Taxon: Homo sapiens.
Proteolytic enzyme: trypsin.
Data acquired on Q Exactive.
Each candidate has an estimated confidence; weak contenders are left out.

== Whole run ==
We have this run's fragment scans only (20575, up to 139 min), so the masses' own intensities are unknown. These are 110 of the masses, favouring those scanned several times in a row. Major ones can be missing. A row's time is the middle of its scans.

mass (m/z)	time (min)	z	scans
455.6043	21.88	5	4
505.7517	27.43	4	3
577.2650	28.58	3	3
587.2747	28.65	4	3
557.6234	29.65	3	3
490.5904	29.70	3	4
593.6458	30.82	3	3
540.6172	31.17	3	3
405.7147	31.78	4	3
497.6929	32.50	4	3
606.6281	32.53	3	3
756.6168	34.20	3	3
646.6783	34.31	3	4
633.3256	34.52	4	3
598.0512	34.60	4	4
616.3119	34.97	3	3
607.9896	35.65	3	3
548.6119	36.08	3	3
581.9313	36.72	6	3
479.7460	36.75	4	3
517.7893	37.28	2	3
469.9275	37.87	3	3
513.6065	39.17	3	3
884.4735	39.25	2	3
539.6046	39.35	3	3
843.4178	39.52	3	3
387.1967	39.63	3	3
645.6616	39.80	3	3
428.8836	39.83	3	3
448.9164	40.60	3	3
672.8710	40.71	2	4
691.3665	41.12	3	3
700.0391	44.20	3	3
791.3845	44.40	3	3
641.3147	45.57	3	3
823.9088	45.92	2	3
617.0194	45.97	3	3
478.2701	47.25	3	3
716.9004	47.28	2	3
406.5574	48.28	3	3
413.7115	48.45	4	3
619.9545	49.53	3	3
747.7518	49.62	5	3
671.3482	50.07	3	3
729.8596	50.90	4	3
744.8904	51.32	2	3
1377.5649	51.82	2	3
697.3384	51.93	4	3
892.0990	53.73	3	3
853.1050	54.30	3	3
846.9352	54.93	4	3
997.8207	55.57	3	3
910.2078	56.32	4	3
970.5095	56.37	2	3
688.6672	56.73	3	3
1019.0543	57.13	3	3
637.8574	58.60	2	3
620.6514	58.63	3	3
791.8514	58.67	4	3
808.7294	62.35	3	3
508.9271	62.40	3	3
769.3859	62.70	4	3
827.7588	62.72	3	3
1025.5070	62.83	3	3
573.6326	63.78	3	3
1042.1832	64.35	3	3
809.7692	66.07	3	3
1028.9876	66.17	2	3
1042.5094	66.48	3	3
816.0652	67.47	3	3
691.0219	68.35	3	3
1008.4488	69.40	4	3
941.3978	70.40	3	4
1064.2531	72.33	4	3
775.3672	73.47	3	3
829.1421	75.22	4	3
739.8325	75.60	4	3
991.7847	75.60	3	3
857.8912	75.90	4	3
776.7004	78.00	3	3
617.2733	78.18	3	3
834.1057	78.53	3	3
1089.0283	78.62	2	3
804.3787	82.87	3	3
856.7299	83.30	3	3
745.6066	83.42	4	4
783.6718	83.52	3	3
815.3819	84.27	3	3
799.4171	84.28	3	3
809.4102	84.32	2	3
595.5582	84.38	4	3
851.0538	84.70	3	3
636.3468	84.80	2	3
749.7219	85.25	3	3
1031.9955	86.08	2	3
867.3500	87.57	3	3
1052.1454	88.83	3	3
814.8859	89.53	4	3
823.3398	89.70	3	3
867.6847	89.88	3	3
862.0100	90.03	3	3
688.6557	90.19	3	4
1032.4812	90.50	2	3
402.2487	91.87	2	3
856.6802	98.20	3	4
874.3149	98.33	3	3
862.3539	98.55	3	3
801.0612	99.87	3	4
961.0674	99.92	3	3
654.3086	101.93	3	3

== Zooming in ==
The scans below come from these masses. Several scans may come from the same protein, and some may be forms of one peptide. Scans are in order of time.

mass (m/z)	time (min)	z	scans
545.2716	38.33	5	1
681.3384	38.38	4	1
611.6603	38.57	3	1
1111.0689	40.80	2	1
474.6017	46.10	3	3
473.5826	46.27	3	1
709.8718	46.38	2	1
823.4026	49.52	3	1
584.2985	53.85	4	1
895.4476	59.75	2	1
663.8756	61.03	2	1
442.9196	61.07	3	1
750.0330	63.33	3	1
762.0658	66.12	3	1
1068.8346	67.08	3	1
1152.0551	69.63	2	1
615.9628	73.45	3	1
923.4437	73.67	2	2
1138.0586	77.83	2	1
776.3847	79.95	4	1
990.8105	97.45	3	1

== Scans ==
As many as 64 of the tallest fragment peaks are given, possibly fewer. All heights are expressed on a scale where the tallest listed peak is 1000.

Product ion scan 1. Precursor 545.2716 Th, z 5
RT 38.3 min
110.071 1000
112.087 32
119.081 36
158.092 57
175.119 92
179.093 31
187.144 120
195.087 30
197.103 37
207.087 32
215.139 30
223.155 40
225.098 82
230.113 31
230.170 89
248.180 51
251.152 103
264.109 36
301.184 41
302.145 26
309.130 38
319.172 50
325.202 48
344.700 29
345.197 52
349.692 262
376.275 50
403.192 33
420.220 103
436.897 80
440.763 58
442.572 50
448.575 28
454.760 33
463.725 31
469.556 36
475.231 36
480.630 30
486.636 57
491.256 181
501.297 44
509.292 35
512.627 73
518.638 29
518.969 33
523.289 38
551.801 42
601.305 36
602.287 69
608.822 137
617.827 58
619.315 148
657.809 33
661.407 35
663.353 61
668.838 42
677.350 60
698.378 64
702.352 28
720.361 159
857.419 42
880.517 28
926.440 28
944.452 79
Top hit: [TMT6plex]-DRQS[Phospho]PLHGNHITISHTQATGSR, probability 99%
Fragment matches:
- y1, 175.119
- y3, 319.172
- y4, 420.220
- y5, 491.256
- y6, 619.315
- y7, 720.361
- y8, 857.419
- y9, 944.452
- b1, 345.197
- b2, 501.297
- b2++, 251.152
- b9++, 657.809
- y1-NH3, 158.092
- y3-NH3, 302.145
- y4-NH3, 403.192
- y6-H2O, 601.305
- y6-NH3, 602.287
- y7-H2O, 702.352
- y9-H2O, 926.440
- y9-H2O++, 463.725
- b4-H3PO4, 698.378
- b4-H3PO4++, 349.692
- b6-H3PO4++, 454.760
- b7-H3PO4++, 523.289
- b8-H3PO4++, 551.801
- b9-H3PO4++, 608.822
- b10-H3PO4++, 677.350
- internal IT-CO, 187.144
- internal HG, 195.087
- internal SH-CO, 197.103
- internal SH-H2O, 207.087
- internal IT, 215.139
- internal SH, 225.098
- internal TQ, 230.113
- internal HGN, 309.130
- Imm-H, 110.071
- Imm-R-NH3, 112.087
- whole tag, 230.170

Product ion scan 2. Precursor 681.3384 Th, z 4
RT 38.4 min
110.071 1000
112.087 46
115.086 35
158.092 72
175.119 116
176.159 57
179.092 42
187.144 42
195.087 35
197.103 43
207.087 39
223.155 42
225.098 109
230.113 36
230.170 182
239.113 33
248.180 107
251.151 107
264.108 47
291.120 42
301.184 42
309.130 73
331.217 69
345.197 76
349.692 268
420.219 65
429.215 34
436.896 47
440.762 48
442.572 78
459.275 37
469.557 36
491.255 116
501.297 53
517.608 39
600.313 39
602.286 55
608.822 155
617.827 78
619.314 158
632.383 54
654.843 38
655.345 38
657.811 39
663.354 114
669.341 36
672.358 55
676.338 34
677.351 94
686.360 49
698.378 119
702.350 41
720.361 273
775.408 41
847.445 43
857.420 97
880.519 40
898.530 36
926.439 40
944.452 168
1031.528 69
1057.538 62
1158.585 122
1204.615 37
The same neutral mass as scan 1, in a different charge state and at about the same time. The peaks in common include that scan's b9++, y1, y4, y5, y6, y7, y8 and y9.
Top hit: [TMT6plex]-DRQS[Phospho]PLHGNHITISHTQATGSR, probability 99%
Fragment matches:
- y1, 175.119
- y4, 420.219
- y5, 491.255
- y6, 619.314
- y7, 720.361
- y8, 857.420
- y8++, 429.215
- y9, 944.452
- y10, 1057.538
- y11, 1158.585
- b1, 345.197
- b2, 501.297
- b2++, 251.151
- b9++, 657.811
- y1-NH3, 158.092
- y6-NH3, 602.286
- y7-H2O, 702.350
- y9-H2O, 926.439
- b4-H3PO4, 698.378
- b4-H3PO4++, 349.692
- b9-H3PO4++, 608.822
- b10-H3PO4++, 677.351
- internal HG, 195.087
- internal SH-CO, 197.103
- internal SH-H2O, 207.087
- internal SH, 225.098
- internal TQ, 230.113
- internal HT, 239.113
- internal HGN, 309.130
- Imm-H, 110.071
- Imm-R-NH3, 112.087
- whole tag, 230.170

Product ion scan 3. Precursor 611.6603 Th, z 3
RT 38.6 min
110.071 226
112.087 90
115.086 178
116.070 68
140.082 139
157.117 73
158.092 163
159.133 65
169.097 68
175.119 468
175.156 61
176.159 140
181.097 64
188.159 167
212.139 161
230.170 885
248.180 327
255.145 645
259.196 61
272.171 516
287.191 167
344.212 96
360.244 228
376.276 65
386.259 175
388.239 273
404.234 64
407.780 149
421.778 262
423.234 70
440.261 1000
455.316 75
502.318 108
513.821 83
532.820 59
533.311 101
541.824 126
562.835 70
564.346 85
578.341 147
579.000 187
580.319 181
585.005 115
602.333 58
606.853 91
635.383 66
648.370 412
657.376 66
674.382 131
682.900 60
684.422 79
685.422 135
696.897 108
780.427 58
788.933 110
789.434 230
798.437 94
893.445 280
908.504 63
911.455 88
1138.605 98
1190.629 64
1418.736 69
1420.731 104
Top hit: [TMT6plex]-GTPK[TMT6plex]PSEGT[Phospho]PAPR, probability 99%
Fragment matches:
- y1, 175.119
- y2, 272.171
- y4, 440.261
- b1, 287.191
- b2, 388.239
- b4++, 421.778
- b6++, 513.821
- b7++, 578.341
- b8++, 606.853
- y1-NH3, 158.092
- y2-NH3, 255.145
- y4-NH3, 423.234
- y6-H3PO4, 580.319
- y9-H3PO4, 893.445
- y11-H3PO4++, 674.382
- b9-H3PO4++, 648.370
- b10-H3PO4++, 696.897
- a1, 259.196
- a2, 360.244
- precursor-H3PO4+++, 579.000
- internal PA, 169.097
- internal PK[TMT6plex], 455.316
- Imm-R-NH3, 112.087
- whole tag, 230.170

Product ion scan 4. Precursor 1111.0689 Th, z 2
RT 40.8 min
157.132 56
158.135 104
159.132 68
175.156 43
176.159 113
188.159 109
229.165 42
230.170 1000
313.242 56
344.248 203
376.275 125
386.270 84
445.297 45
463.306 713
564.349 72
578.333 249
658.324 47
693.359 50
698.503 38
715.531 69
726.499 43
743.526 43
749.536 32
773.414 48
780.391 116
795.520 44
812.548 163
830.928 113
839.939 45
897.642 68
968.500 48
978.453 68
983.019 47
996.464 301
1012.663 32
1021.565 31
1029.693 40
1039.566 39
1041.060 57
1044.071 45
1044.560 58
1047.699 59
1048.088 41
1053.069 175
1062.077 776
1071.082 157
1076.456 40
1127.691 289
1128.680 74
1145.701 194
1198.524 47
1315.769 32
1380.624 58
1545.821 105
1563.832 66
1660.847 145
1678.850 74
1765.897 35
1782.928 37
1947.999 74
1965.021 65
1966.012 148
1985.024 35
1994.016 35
Top hit: [TMT6plex]-RK[TMT6plex]S[Phospho]LSDSESDDSK[TMT6plex], probability 95%
Fragment matches:
- y1, 376.275
- y2, 463.306
- y3, 578.333
- y4, 693.359
- y5, 780.391
- y7, 996.464
- y9, 1198.524
- b1, 386.270
- b2, 743.526
- y2-H2O, 445.297
- y7-H2O, 978.453
- y11-H3PO4, 1380.624
- b2-NH3, 726.499
- b3-H3PO4, 812.548
- b5-H3PO4, 1012.663
- b6-H3PO4, 1127.691
- b6-H3PO4++, 564.349
- b10-H3PO4, 1545.821
- b10-H3PO4++, 773.414
- b11-H3PO4, 1660.847
- b11-H3PO4++, 830.928
- a2, 715.531
- precursor-H3PO4++, 1062.077
- whole tag, 230.170

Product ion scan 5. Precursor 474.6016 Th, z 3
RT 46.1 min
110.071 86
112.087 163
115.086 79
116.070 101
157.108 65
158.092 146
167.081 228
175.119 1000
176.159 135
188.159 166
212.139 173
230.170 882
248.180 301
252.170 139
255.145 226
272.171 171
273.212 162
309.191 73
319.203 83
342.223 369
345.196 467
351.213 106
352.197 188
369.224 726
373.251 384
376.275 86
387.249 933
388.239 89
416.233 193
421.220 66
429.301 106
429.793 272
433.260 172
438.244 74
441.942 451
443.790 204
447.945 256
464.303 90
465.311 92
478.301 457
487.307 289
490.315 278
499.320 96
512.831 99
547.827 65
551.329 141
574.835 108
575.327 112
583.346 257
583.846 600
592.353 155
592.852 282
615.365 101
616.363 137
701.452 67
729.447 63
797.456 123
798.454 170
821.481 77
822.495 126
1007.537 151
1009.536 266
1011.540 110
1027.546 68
Top hit: [TMT6plex]-DAK[TMT6plex]IS[Phospho]PPR, probability 99%
Fragment matches:
- y1, 175.119
- y2, 272.171
- y3, 369.224
- b1, 345.196
- b2, 416.233
- b3++, 387.249
- b4++, 443.790
- y1-H2O, 157.108
- y1-NH3, 158.092
- y2-NH3, 255.145
- y3-H2O, 351.213
- y3-NH3, 352.197
- y4-H3PO4, 438.244
- y5-H3PO4, 551.329
- y7-H3PO4++, 490.315
- b5-H3PO4++, 478.301
- a2, 388.239
- precursor-H3PO4+++, 441.942
- internal AK[TMT6plex], 429.301
- Imm-R-NH3, 112.087
- whole tag, 230.170

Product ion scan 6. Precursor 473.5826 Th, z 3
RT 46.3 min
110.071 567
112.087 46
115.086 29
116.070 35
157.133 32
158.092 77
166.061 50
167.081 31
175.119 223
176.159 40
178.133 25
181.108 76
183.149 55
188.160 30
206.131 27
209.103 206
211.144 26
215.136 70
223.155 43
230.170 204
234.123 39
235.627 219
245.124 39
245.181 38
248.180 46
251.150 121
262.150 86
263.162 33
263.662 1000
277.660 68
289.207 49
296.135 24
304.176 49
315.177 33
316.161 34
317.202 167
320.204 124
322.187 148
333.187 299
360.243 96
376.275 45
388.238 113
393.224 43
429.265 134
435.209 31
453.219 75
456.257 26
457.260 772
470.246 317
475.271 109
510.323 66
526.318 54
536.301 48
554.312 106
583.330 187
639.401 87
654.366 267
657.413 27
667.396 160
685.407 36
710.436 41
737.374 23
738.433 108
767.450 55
Top hit: [TMT6plex]-SAS[Phospho]PLALHASR, probability 99%
Fragment matches:
- y1, 175.119
- y2, 262.150
- y3, 333.187
- y4, 470.246
- y4++, 235.627
- y5, 583.330
- y6, 654.366
- y7, 767.450
- b1, 317.202
- b2, 388.238
- y1-NH3, 158.092
- y2-NH3, 245.124
- y3-H2O, 315.177
- y3-NH3, 316.161
- y4-NH3, 453.219
- b3-H3PO4, 457.260
- b4-H3PO4, 554.312
- b5-H3PO4, 667.396
- b6-H3PO4, 738.433
- a1, 289.207
- a2, 360.243
- internal HA-CO, 181.108
- internal PL-CO, 183.149
- internal HA, 209.103
- internal PL, 211.144
- internal LH-CO, 223.155
- internal LH, 251.150
- internal HAS, 296.135
- internal ALH, 322.187
- internal ALHA, 393.224
- Imm-H, 110.071
- Imm-R-NH3, 112.087
- whole tag, 230.170

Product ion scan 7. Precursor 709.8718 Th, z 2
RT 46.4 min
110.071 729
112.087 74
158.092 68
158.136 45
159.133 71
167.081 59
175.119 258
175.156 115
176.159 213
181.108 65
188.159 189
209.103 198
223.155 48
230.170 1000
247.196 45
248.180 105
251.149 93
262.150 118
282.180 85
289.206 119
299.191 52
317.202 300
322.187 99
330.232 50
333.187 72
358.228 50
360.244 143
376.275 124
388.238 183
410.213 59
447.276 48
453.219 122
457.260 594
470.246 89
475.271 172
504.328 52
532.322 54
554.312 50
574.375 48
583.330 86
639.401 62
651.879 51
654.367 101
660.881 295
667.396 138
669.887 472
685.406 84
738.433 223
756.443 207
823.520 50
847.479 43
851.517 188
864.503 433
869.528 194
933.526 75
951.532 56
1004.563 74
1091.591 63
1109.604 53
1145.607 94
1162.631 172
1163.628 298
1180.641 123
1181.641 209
The same neutral mass as scan 6, in a different charge state and at about the same time. Shared peaks include scan 6's b1, b2, y1, y2, y3, y4, y5 and y6.
Top hit: [TMT6plex]-SAS[Phospho]PLALHASR, probability 99%
Fragment matches:
- y1, 175.119
- y2, 262.150
- y3, 333.187
- y4, 470.246
- y5, 583.330
- y6, 654.367
- y8, 864.503
- b1, 317.202
- b2, 388.238
- y1-NH3, 158.092
- y4-NH3, 453.219
- y8-NH3, 847.479
- y9-H3PO4, 933.526
- y10-H3PO4, 1004.563
- b3-H3PO4, 457.260
- b4-H3PO4, 554.312
- b5-H3PO4, 667.396
- b6-H3PO4, 738.433
- b7-H3PO4, 851.517
- a1, 289.206
- a2, 360.244
- precursor-H3PO4++, 660.881
- internal HA-CO, 181.108
- internal HA, 209.103
- internal LH-CO, 223.155
- internal LH, 251.149
- internal PLA, 282.180
- internal ALH, 322.187
- internal PLALH, 532.322
- Imm-H, 110.071
- Imm-R-NH3, 112.087
- whole tag, 230.170

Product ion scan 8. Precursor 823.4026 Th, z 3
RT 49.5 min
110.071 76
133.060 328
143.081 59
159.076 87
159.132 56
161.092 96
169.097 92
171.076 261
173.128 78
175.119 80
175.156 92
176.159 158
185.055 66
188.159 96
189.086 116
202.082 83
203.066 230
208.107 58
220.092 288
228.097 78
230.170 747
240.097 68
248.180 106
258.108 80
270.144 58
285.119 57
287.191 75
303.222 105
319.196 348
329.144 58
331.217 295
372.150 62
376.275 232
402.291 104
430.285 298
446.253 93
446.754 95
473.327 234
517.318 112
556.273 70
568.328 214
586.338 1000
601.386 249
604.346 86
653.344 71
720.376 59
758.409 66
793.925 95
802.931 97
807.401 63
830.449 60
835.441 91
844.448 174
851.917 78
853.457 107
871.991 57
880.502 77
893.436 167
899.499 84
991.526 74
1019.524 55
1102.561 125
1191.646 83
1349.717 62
Top hit: [TMT6plex]-TVSSPPTS[Phospho]PRPGSAATVSASTSN, probability 60%; [TMT6plex]-TVSSPPTSPRPGS[Phospho]AATVSASTSN, probability 25%
Same sequence; the site is what is uncertain.
Fragment matches (first sequence):
- y1, 133.060
- y2, 220.092
- b1, 331.217
- b2, 430.285
- b3, 517.318
- b4, 604.346
- b7, 899.499
- b15++, 851.917
- y2-H2O, 202.082
- y2-NH3, 203.066
- b4-H2O, 586.338
- b14-H2O++, 807.401
- b15-H3PO4++, 802.931
- b16-H3PO4++, 853.457
- b16-H2O++, 893.436
- a1, 303.222
- a2, 402.291
- whole tag, 230.170

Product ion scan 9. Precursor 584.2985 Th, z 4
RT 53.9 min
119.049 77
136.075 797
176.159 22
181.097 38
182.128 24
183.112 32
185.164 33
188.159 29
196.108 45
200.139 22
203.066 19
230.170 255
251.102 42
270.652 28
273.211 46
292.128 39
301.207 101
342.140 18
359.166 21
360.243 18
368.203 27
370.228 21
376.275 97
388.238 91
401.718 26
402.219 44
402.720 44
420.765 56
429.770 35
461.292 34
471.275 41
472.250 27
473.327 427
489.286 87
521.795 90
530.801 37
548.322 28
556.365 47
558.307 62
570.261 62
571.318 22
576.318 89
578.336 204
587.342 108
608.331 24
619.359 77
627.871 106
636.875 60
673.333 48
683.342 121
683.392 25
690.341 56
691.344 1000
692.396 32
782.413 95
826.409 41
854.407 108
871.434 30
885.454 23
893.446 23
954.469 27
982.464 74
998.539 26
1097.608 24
Top hit: [TMT6plex]-ASTSDYQVISDRQT[Phospho]PK[TMT6plex], probability 90%; [TMT6plex]-ASTSDYQVIS[Phospho]DRQTPK[TMT6plex], probability 10%
Same sequence; the site is what is uncertain.
Fragment matches (first sequence):
- y1, 376.275
- y2, 473.327
- b1, 301.207
- b2, 388.238
- b3, 489.286
- b4, 576.318
- b5, 691.344
- b6, 854.407
- b7, 982.464
- y3-H3PO4, 556.365
- y5-H3PO4++, 420.765
- y7-H3PO4++, 521.795
- y8-H3PO4++, 578.336
- y9-H3PO4++, 627.871
- b2-H2O, 370.228
- b3-H2O, 471.275
- b4-H2O, 558.307
- b5-H2O, 673.333
- a1, 273.211
- a2, 360.243
- a3, 461.292
- a4, 548.322
- a6, 826.409
- a7, 954.469
- internal SD, 203.066
- internal YQ, 292.128
- internal SDR, 359.166
- internal ISDR, 472.250
- Imm-Y, 136.075
- whole tag, 230.170

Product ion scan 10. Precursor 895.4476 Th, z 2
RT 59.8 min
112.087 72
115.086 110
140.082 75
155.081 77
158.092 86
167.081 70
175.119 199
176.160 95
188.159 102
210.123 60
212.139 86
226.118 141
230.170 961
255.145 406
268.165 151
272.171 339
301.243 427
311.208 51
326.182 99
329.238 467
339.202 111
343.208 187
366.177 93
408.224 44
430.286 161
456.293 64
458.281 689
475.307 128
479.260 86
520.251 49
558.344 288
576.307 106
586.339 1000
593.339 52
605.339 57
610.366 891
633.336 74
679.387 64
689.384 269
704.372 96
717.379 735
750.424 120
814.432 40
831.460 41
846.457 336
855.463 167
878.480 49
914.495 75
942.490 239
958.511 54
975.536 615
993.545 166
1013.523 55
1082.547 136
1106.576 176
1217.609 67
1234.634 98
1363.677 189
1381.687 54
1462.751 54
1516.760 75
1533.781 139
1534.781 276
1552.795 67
Top hit: [TMT6plex]-VEQMPQAS[Phospho]PGLAPR, probability 99%
Fragment matches:
- y1, 175.119
- y2, 272.171
- y3, 343.208
- y4, 456.293
- y6, 610.366
- b1, 329.238
- b2, 458.281
- b3, 586.339
- b4, 717.379
- b5, 814.432
- b6, 942.490
- b7, 1013.523
- y1-NH3, 158.092
- y2-NH3, 255.145
- y3-NH3, 326.182
- y6-NH3, 593.339
- y7-H3PO4, 679.387
- y8-H3PO4, 750.424
- y9-H3PO4, 878.480
- y10-H3PO4, 975.536
- y11-H3PO4, 1106.576
- y12-H3PO4, 1234.634
- y13-H3PO4, 1363.677
- b8-H3PO4, 1082.547
- a1, 301.243
- a2, 430.286
- a3, 558.344
- a4, 689.384
- a6, 914.495
- precursor-H3PO4++, 846.457
- internal PG, 155.081
- internal PQ, 226.118
- internal PGL, 268.165
- internal PGLA, 339.202
- Imm-R-NH3, 112.087
- whole tag, 230.170

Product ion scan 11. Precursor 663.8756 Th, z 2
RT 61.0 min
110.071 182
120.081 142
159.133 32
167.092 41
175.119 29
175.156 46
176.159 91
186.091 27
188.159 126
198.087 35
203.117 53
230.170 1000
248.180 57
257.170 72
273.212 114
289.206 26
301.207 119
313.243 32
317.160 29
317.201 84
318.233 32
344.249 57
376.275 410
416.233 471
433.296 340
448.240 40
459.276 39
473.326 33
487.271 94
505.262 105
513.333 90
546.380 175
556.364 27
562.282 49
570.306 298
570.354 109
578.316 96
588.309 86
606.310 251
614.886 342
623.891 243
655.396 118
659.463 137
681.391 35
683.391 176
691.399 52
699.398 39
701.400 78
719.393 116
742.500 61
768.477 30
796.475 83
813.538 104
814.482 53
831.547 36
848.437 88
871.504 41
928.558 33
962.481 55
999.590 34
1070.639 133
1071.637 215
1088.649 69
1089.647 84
Top hit: [TMT6plex]-ADAT[Phospho]LIGK[TMT6plex], probability 99%
Fragment matches:
- y1, 376.275
- y2, 433.296
- y3, 546.380
- y4, 659.463
- b1, 301.207
- b2, 416.233
- b3, 487.271
- y5-H3PO4, 742.500
- y6-H3PO4, 813.538
- y7-H3PO4, 928.558
- y7-NH3++, 505.262
- b4-H3PO4, 570.306
- b5-H3PO4, 683.391
- b6-H3PO4, 796.475
- a1, 273.212
- a3, 459.276
- precursor-H3PO4++, 614.886
- whole tag, 230.170

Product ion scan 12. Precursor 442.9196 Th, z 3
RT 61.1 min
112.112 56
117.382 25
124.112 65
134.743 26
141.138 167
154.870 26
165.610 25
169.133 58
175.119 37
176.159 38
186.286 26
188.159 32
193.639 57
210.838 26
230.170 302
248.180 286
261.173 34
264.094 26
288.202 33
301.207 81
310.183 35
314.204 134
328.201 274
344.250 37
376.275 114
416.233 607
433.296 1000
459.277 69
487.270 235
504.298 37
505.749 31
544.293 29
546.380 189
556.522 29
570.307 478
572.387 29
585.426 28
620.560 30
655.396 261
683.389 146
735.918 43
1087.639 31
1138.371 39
Same neutral mass as scan 11, in a different charge state and at about the same time. Recurring here: that scan's b1, b2, b3, y1, y2 and y3.
Top hit: [TMT6plex]-ADAT[Phospho]LIGK[TMT6plex], probability 99%
Fragment matches:
- y1, 376.275
- y2, 433.296
- y3, 546.380
- b1, 301.207
- b2, 416.233
- b3, 487.270
- b4-H3PO4, 570.307
- b5-H3PO4, 683.389
- a3, 459.277
- whole tag, 230.170

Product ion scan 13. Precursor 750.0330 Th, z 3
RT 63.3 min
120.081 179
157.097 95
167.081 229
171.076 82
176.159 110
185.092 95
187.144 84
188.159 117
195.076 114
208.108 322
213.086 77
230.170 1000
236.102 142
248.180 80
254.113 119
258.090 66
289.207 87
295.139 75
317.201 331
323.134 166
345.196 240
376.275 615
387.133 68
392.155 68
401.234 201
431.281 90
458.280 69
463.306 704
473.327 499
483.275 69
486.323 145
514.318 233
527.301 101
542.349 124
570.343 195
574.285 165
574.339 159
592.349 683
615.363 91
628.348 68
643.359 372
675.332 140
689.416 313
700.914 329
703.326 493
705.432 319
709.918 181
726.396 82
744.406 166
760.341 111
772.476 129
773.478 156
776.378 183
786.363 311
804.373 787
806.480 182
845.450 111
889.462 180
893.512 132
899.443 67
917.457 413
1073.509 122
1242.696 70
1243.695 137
Top hit: [TMT6plex]-SPC[Carbamidomethyl]ETISS[Phospho]PSSTLESK[TMT6plex], probability 80%; [TMT6plex]-SPC[Carbamidomethyl]ETIS[Phospho]SPSSTLESK[TMT6plex], probability 10%; [TMT6plex]-SPC[Carbamidomethyl]ETISSPS[Phospho]STLESK[TMT6plex], probability 5%
Same sequence; the site is what is uncertain.
Fragment matches (first sequence):
- y1, 376.275
- y2, 463.306
- y3, 592.349
- y4, 705.432
- y5, 806.480
- y6, 893.512
- b1, 317.201
- b3, 574.285
- b4, 703.326
- b5, 804.373
- b6, 917.457
- y3-H2O, 574.339
- b5-H2O, 786.363
- b6-H2O, 899.443
- b8-H3PO4, 1073.509
- a1, 289.207
- a4, 675.332
- a5, 776.378
- a6, 889.462
- internal PS-CO, 157.097
- internal PS-H2O, 167.081
- internal PS, 185.092
- internal PC[Carbamidomethyl], 258.090
- internal PC[Carbamidomethyl]E, 387.133
- whole tag, 230.170

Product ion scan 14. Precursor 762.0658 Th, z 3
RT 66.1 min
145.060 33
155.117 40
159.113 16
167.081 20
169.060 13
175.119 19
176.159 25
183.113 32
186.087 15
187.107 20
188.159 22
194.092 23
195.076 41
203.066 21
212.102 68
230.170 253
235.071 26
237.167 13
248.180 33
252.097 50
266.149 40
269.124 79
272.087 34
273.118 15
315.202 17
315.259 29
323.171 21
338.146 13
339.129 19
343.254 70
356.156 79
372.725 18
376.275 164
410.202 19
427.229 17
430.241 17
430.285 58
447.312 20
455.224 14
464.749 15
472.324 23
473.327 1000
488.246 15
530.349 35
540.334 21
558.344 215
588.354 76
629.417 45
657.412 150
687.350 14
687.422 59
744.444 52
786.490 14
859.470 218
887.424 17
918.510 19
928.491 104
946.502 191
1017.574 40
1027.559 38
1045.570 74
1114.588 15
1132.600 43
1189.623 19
Top hit: [TMT6plex]-LSQVSDSVSGQT[Phospho]VVDPK[TMT6plex], probability 98%
Fragment matches:
- y1, 376.275
- y2, 473.327
- y2++, 237.167
- y3, 588.354
- y4, 687.422
- y5, 786.490
- b1, 343.254
- b2, 430.285
- b3, 558.344
- b4, 657.412
- b5, 744.444
- b6, 859.470
- b7, 946.502
- b8, 1045.570
- b9, 1132.600
- b10, 1189.623
- b3-H2O, 540.334
- b7-H2O, 928.491
- b8-H2O, 1027.559
- b9-H2O, 1114.588
- a1, 315.259
- a3, 530.349
- a4, 629.417
- a7, 918.510
- a8, 1017.574
- internal SG, 145.060
- internal VS-CO, 159.113
- internal GQ, 186.087
- internal VS, 187.107
- internal SD, 203.066
- internal SGQ, 273.118
- whole tag, 230.170

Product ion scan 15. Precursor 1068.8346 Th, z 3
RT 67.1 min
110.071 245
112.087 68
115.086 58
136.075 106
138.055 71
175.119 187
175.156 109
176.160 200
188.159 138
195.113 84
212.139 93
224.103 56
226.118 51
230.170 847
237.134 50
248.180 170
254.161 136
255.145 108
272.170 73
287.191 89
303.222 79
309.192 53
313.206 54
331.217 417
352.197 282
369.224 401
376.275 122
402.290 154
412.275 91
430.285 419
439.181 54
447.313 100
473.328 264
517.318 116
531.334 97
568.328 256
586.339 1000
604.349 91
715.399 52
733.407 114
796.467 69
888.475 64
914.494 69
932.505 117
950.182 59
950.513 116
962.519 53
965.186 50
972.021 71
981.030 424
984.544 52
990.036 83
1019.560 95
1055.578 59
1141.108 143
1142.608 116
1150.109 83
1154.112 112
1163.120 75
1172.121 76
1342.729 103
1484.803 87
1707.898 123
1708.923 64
Top hit: [TMT6plex]-TVSS[Phospho]PPTS[Phospho]PRPGS[Phospho]AATVSASTSNIIPPR, probability 65%; [TMT6plex]-TVSSPPT[Phospho]S[Phospho]PRPGS[Phospho]AATVSASTSNIIPPR, probability 25%
Same sequence; the site is what is uncertain.
Fragment matches (first sequence):
- y1, 175.119
- y2, 272.170
- y3, 369.224
- y7, 796.467
- y9, 984.544
- y10, 1055.578
- y11, 1142.608
- y13, 1342.729
- y15, 1484.803
- b1, 331.217
- b2, 430.285
- b3, 517.318
- y2-H2O, 254.161
- y2-NH3, 255.145
- y3-NH3, 352.197
- y18-H3PO4, 1707.898
- y19-H3PO4++, 932.505
- y20-H3PO4++, 981.030
- b2-H2O, 412.275
- b4-H3PO4, 586.339
- a1, 303.222
- a2, 402.290
- internal PP, 195.113
- Imm-R-NH3, 112.087
- whole tag, 230.170

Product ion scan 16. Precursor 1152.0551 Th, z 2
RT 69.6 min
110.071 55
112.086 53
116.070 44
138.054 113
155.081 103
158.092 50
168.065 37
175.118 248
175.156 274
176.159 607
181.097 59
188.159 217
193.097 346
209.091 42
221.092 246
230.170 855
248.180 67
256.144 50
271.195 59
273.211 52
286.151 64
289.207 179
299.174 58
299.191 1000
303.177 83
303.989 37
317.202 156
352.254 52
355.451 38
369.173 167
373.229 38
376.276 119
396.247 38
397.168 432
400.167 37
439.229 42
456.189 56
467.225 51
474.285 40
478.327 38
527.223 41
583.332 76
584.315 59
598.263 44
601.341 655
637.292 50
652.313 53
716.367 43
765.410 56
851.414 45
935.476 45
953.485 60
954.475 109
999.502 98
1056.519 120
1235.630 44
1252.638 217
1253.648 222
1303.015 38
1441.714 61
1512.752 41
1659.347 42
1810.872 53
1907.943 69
Top hit: [TMT6plex]-S[Phospho]PPGSGASTPVGPWDQAVQR, probability 90%; [TMT6plex]-SPPGS[Phospho]GASTPVGPWDQAVQR, probability 10%
Same sequence; the site is what is uncertain.
Fragment matches (first sequence):
- y1, 175.118
- y2, 303.177
- y5, 601.341
- y6, 716.367
- y8, 999.502
- y9, 1056.519
- y11, 1252.638
- b1, 397.168
- y1-NH3, 158.092
- y2-NH3, 286.151
- y5-NH3, 584.315
- b2-H3PO4, 396.247
- b7-H3PO4, 765.410
- b9-H3PO4, 953.485
- a1, 369.173
- internal GPWD, 456.189
- internal PPGSGA, 467.225
- internal PWDQ, 527.223
- internal PWDQA, 598.263
- Imm-R-NH3, 112.086
- whole tag, 230.170
- y11 iso1, 1253.648

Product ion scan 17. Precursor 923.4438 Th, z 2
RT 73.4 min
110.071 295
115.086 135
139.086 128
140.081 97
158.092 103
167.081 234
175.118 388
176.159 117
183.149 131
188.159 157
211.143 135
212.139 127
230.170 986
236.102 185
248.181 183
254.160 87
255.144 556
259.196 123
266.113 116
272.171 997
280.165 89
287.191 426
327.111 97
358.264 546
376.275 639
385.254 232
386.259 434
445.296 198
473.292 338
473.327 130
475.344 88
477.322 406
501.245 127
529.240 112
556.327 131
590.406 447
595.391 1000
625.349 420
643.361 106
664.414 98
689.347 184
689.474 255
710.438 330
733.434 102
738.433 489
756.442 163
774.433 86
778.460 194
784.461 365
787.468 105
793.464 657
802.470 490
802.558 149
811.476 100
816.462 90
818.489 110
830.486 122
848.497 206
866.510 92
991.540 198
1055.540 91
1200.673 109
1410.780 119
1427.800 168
Top hit: [TMT6plex]-GVSM[Oxidation]S[Phospho]LPSS[Phospho]PLLPR, probability 90%; [TMT6plex]-GVSM[Oxidation]S[Phospho]LPS[Phospho]SPLLPR, probability 5%
Same sequence; the site is what is uncertain.
Fragment matches (first sequence):
- y1, 175.118
- y2, 272.171
- y3, 385.254
- y5, 595.391
- b1, 287.191
- b2, 386.259
- b3, 473.292
- y1-NH3, 158.092
- y2-H2O, 254.160
- y2-NH3, 255.144
- y6-H3PO4, 664.414
- y8-H3PO4, 848.497
- b4-CH4SO, 556.327
- b5-H3PO4, 689.347
- a1, 259.196
- a2, 358.264
- a3, 445.296
- whole tag, 230.170

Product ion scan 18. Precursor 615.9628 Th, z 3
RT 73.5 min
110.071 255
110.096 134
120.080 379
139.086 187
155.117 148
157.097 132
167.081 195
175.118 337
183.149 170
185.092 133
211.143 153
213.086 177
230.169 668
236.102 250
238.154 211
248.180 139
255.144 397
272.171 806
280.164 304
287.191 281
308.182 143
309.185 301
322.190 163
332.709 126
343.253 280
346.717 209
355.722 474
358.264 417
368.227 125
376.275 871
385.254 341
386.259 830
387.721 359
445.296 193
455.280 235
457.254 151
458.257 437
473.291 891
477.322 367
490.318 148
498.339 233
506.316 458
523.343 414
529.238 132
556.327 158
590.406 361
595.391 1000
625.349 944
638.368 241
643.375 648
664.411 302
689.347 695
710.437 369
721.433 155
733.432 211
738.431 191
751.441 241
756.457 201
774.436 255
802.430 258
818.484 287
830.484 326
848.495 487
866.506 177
The same neutral mass as scan 17, at another charge and at about the same time. Shared peaks include that scan's b1, b2, b3, y1, y2, y3 and y5.
Top hit: [TMT6plex]-GVSM[Oxidation]S[Phospho]LPSS[Phospho]PLLPR, probability 95%
Fragment matches:
- y1, 175.118
- y2, 272.171
- y3, 385.254
- y4, 498.339
- y5, 595.391
- b1, 287.191
- b2, 386.259
- b3, 473.291
- y2-NH3, 255.144
- y3-NH3, 368.227
- y6-H3PO4, 664.411
- y6-H3PO4++, 332.709
- y7-H3PO4, 751.441
- y8-H3PO4, 848.495
- b3-H2O, 455.280
- b4-CH4SO, 556.327
- b5-H3PO4, 689.347
- b6-H3PO4, 802.430
- a2, 358.264
- a3, 445.296
- whole tag, 230.169

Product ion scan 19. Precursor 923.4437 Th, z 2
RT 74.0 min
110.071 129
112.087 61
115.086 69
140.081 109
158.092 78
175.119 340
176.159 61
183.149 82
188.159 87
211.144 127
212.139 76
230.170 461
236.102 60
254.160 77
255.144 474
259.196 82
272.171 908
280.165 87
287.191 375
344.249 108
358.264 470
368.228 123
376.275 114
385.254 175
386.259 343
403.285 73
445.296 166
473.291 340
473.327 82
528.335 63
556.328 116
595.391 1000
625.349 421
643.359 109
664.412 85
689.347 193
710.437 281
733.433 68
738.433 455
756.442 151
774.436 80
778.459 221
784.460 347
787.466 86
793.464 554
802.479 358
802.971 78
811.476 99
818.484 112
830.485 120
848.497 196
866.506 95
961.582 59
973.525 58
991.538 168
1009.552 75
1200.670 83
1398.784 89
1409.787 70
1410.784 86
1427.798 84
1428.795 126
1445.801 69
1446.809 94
Same precursor as scan 17. Recurring here: scan 17's b1, b2, b3, y1, y2, y3 and y5.
Top hit: [TMT6plex]-GVSM[Oxidation]S[Phospho]LPSS[Phospho]PLLPR, probability 95%; [TMT6plex]-GVSM[Oxidation]S[Phospho]LPS[Phospho]SPLLPR, probability 5%
Same sequence; the site is what is uncertain.
Fragment matches (first sequence):
- y1, 175.119
- y2, 272.171
- y3, 385.254
- y5, 595.391
- b1, 287.191
- b2, 386.259
- b3, 473.291
- y1-NH3, 158.092
- y2-H2O, 254.160
- y2-NH3, 255.144
- y3-NH3, 368.228
- y6-H3PO4, 664.412
- y8-H3PO4, 848.497
- y9-H3PO4, 961.582
- b4-CH4SO, 556.328
- b5-H3PO4, 689.347
- a1, 259.196
- a2, 358.264
- a3, 445.296
- internal LP-CO, 183.149
- internal LP, 211.144
- Imm-R-NH3, 112.087
- whole tag, 230.170

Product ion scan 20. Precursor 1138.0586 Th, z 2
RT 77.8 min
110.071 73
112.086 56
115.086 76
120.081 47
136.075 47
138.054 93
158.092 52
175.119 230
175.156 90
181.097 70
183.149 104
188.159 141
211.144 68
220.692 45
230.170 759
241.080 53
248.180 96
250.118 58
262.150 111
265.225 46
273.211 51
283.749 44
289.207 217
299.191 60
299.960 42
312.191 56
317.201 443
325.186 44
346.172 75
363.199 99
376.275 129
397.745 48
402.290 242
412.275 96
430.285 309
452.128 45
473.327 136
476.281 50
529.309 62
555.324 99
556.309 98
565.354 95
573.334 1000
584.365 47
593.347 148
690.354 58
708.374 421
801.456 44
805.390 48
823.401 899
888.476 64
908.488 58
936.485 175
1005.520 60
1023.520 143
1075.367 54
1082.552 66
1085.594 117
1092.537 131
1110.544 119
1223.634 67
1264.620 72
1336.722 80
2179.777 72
Top hit: [TMT6plex]-SIYDDISSPGLGST[Phospho]PLTSR, probability 70%; [TMT6plex]-SIYDDISSPGLGS[Phospho]TPLTSR, probability 15%; [TMT6plex]-SIYDDISS[Phospho]PGLGSTPLTSR, probability 10%
Same sequence; the site is what is uncertain.
Fragment matches (first sequence):
- y1, 175.119
- y2, 262.150
- y3, 363.199
- y4, 476.281
- y5, 573.334
- b1, 317.201
- b2, 430.285
- b3, 593.347
- b4, 708.374
- b5, 823.401
- b6, 936.485
- b7, 1023.520
- b8, 1110.544
- b10, 1264.620
- y1-NH3, 158.092
- y3-NH3, 346.172
- y5-H2O, 555.324
- y5-NH3, 556.309
- b2-H2O, 412.275
- b5-H2O, 805.390
- b8-H2O, 1092.537
- a1, 289.207
- a2, 402.290
- a3, 565.354
- a6, 908.488
- a8, 1082.552
- internal PL-CO, 183.149
- internal PL, 211.144
- internal PLT, 312.191
- internal PGLG, 325.186
- Imm-R-NH3, 112.086
- Imm-Y, 136.075
- whole tag, 230.170

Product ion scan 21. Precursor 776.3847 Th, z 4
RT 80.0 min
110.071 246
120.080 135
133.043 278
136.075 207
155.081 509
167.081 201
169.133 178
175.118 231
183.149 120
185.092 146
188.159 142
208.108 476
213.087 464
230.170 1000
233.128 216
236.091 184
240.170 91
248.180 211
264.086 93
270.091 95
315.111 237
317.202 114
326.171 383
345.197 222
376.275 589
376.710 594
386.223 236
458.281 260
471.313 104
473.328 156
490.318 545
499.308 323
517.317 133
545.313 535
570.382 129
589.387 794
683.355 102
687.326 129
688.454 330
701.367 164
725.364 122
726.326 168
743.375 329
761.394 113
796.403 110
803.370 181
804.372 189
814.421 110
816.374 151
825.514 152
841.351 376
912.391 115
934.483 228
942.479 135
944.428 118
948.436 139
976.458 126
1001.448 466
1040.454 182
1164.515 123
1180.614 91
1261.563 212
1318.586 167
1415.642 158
Top hit: [TMT6plex]-SS[Phospho]IEDAQC[Carbamidomethyl]PGLPDLIEENHVVNK[TMT6plex], probability 98%
Fragment matches:
- y1, 376.275
- y2, 490.318
- y3, 589.387
- y4, 688.454
- y5, 825.514
- b1, 317.202
- b4, 726.326
- b5, 841.351
- b6, 912.391
- b7, 1040.454
- y8-NH3, 1180.614
- b2-H3PO4, 386.223
- b3-H3PO4, 499.308
- b5-H3PO4, 743.375
- b6-H3PO4, 814.421
- b7-H3PO4, 942.479
- internal C[Carbamidomethyl]PG, 315.111
- internal LPD, 326.171
- Imm-H, 110.071
- Imm-C(cam), 133.043
- whole tag, 230.170

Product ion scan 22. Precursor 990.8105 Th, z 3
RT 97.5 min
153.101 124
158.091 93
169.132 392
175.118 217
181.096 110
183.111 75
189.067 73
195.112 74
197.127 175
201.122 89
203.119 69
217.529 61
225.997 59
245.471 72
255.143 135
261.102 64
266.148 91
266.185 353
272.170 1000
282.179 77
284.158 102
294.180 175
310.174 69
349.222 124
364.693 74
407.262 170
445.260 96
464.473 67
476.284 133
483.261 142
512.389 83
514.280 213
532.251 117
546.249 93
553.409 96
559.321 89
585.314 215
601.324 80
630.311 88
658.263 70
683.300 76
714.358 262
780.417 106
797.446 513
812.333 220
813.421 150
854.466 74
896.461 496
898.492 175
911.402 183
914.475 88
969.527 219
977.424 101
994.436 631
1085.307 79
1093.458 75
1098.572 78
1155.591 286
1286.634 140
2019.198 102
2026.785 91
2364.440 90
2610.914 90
Top hit: [TMT6plex]-TNS[Phospho]AEVT[Phospho]PPVLSVMGEATPVSIEPR, probability 85%; [TMT6plex]-TNS[Phospho]AEVTPPVLS[Phospho]VMGEATPVSIEPR, probability 10%
Same sequence; the site is what is uncertain.
Fragment matches (first sequence):
- y1, 175.118
- y2, 272.170
- y5, 601.324
- y7, 797.446
- y8, 898.492
- y9, 969.527
- y10, 1098.572
- y11, 1155.591
- y12, 1286.634
- b2, 445.260
- b5, 812.333
- b6, 911.402
- y1-NH3, 158.091
- y2-NH3, 255.143
- y7-NH3, 780.417
- b3-H3PO4, 514.280
- b4-H3PO4, 585.314
- b5-H3PO4, 714.358
- b6-H3PO4, 813.421
- b7-H3PO4, 994.436
- internal PV-CO, 169.132
- internal LS-H2O, 183.111
- internal MG, 189.067
- internal PP, 195.112
- internal PV, 197.127
- internal LS, 201.122
- internal PVS-H2O, 266.148
- internal PVS, 284.158
- internal PPV, 294.180
- internal PPVL, 407.262

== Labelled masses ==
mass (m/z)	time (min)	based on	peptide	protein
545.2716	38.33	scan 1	[TMT6plex]-DRQS[Phospho]PLHGNHITISHTQATGSR	GLCCI1
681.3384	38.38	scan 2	[TMT6plex]-DRQS[Phospho]PLHGNHITISHTQATGSR	GLCCI1
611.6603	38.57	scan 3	[TMT6plex]-GTPK[TMT6plex]PSEGT[Phospho]PAPR	MICALL1
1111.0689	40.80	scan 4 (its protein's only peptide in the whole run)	[TMT6plex]-RK[TMT6plex]S[Phospho]LSDSESDDSK[TMT6plex]	CBX3 (rests on one peptide)
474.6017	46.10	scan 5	[TMT6plex]-DAK[TMT6plex]IS[Phospho]PPR	KIF1B
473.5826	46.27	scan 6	[TMT6plex]-SAS[Phospho]PLALHASR	MICALL1
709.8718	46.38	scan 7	[TMT6plex]-SAS[Phospho]PLALHASR	MICALL1
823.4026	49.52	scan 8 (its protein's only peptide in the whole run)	[TMT6plex]-TVSSPPTS[Phospho]PRPGSAATVSASTSN (site uncertain)	SRP72 (rests on one peptide)
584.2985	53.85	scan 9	[TMT6plex]-ASTSDYQVISDRQT[Phospho]PK[TMT6plex] (site uncertain)	NUP35
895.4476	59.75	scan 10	[TMT6plex]-VEQMPQAS[Phospho]PGLAPR	MICALL1
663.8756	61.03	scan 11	[TMT6plex]-ADAT[Phospho]LIGK[TMT6plex]	TANC1
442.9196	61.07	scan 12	[TMT6plex]-ADAT[Phospho]LIGK[TMT6plex]	TANC1
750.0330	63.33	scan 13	[TMT6plex]-SPC[Carbamidomethyl]ETISS[Phospho]PSSTLESK[TMT6plex] (site uncertain)	TANC1
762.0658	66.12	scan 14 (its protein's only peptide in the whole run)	[TMT6plex]-LSQVSDSVSGQT[Phospho]VVDPK[TMT6plex]	PRPF6 (rests on one peptide)
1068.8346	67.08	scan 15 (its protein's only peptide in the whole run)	[TMT6plex]-TVSS[Phospho]PPTS[Phospho]PRPGS[Phospho]AATVSASTSNIIPPR (site uncertain)	SRP72 (rests on one peptide)
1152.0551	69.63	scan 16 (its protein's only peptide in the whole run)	[TMT6plex]-S[Phospho]PPGSGASTPVGPWDQAVQR (site uncertain)	SSH3 (rests on one peptide)
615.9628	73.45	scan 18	[TMT6plex]-GVSM[Oxidation]S[Phospho]LPSS[Phospho]PLLPR	TANC1
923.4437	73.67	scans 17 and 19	[TMT6plex]-GVSM[Oxidation]S[Phospho]LPSS[Phospho]PLLPR (site uncertain)	TANC1
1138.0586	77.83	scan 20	[TMT6plex]-SIYDDISSPGLGST[Phospho]PLTSR (site uncertain)	NUP35
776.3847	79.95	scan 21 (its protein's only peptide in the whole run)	[TMT6plex]-SS[Phospho]IEDAQC[Carbamidomethyl]PGLPDLIEENHVVNK[TMT6plex]	DLGAP5 (rests on one peptide)
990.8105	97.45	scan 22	[TMT6plex]-TNS[Phospho]AEVT[Phospho]PPVLSVMGEATPVSIEPR (site uncertain)	MIDEAS

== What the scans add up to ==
- Scans 3, 6, 7 and 10: 3 peptides of MICAL-like protein 1 (MICALL1, Q8N3F8). These scans cover residues 354-366, 484-494 and 571-584 of its 863 residues.
- Scans 8 and 15: 2 peptides of Signal recognition particle subunit SRP72 (SRP72, O76094). These scans cover residues 618-645 of its 671 residues.
- Scans 9 and 20: 2 peptides of Nucleoporin NUP35 (NUP35, Q8NFH5). These scans cover residues 93-111 and 295-310 of its 326 residues.
- Scans 11, 12, 13, 17, 18 and 19: 3 peptides of Protein TANC1 (TANC1, Q9C0D5). These scans cover residues 59-72, 207-222 and 684-691 of its 1861 residues.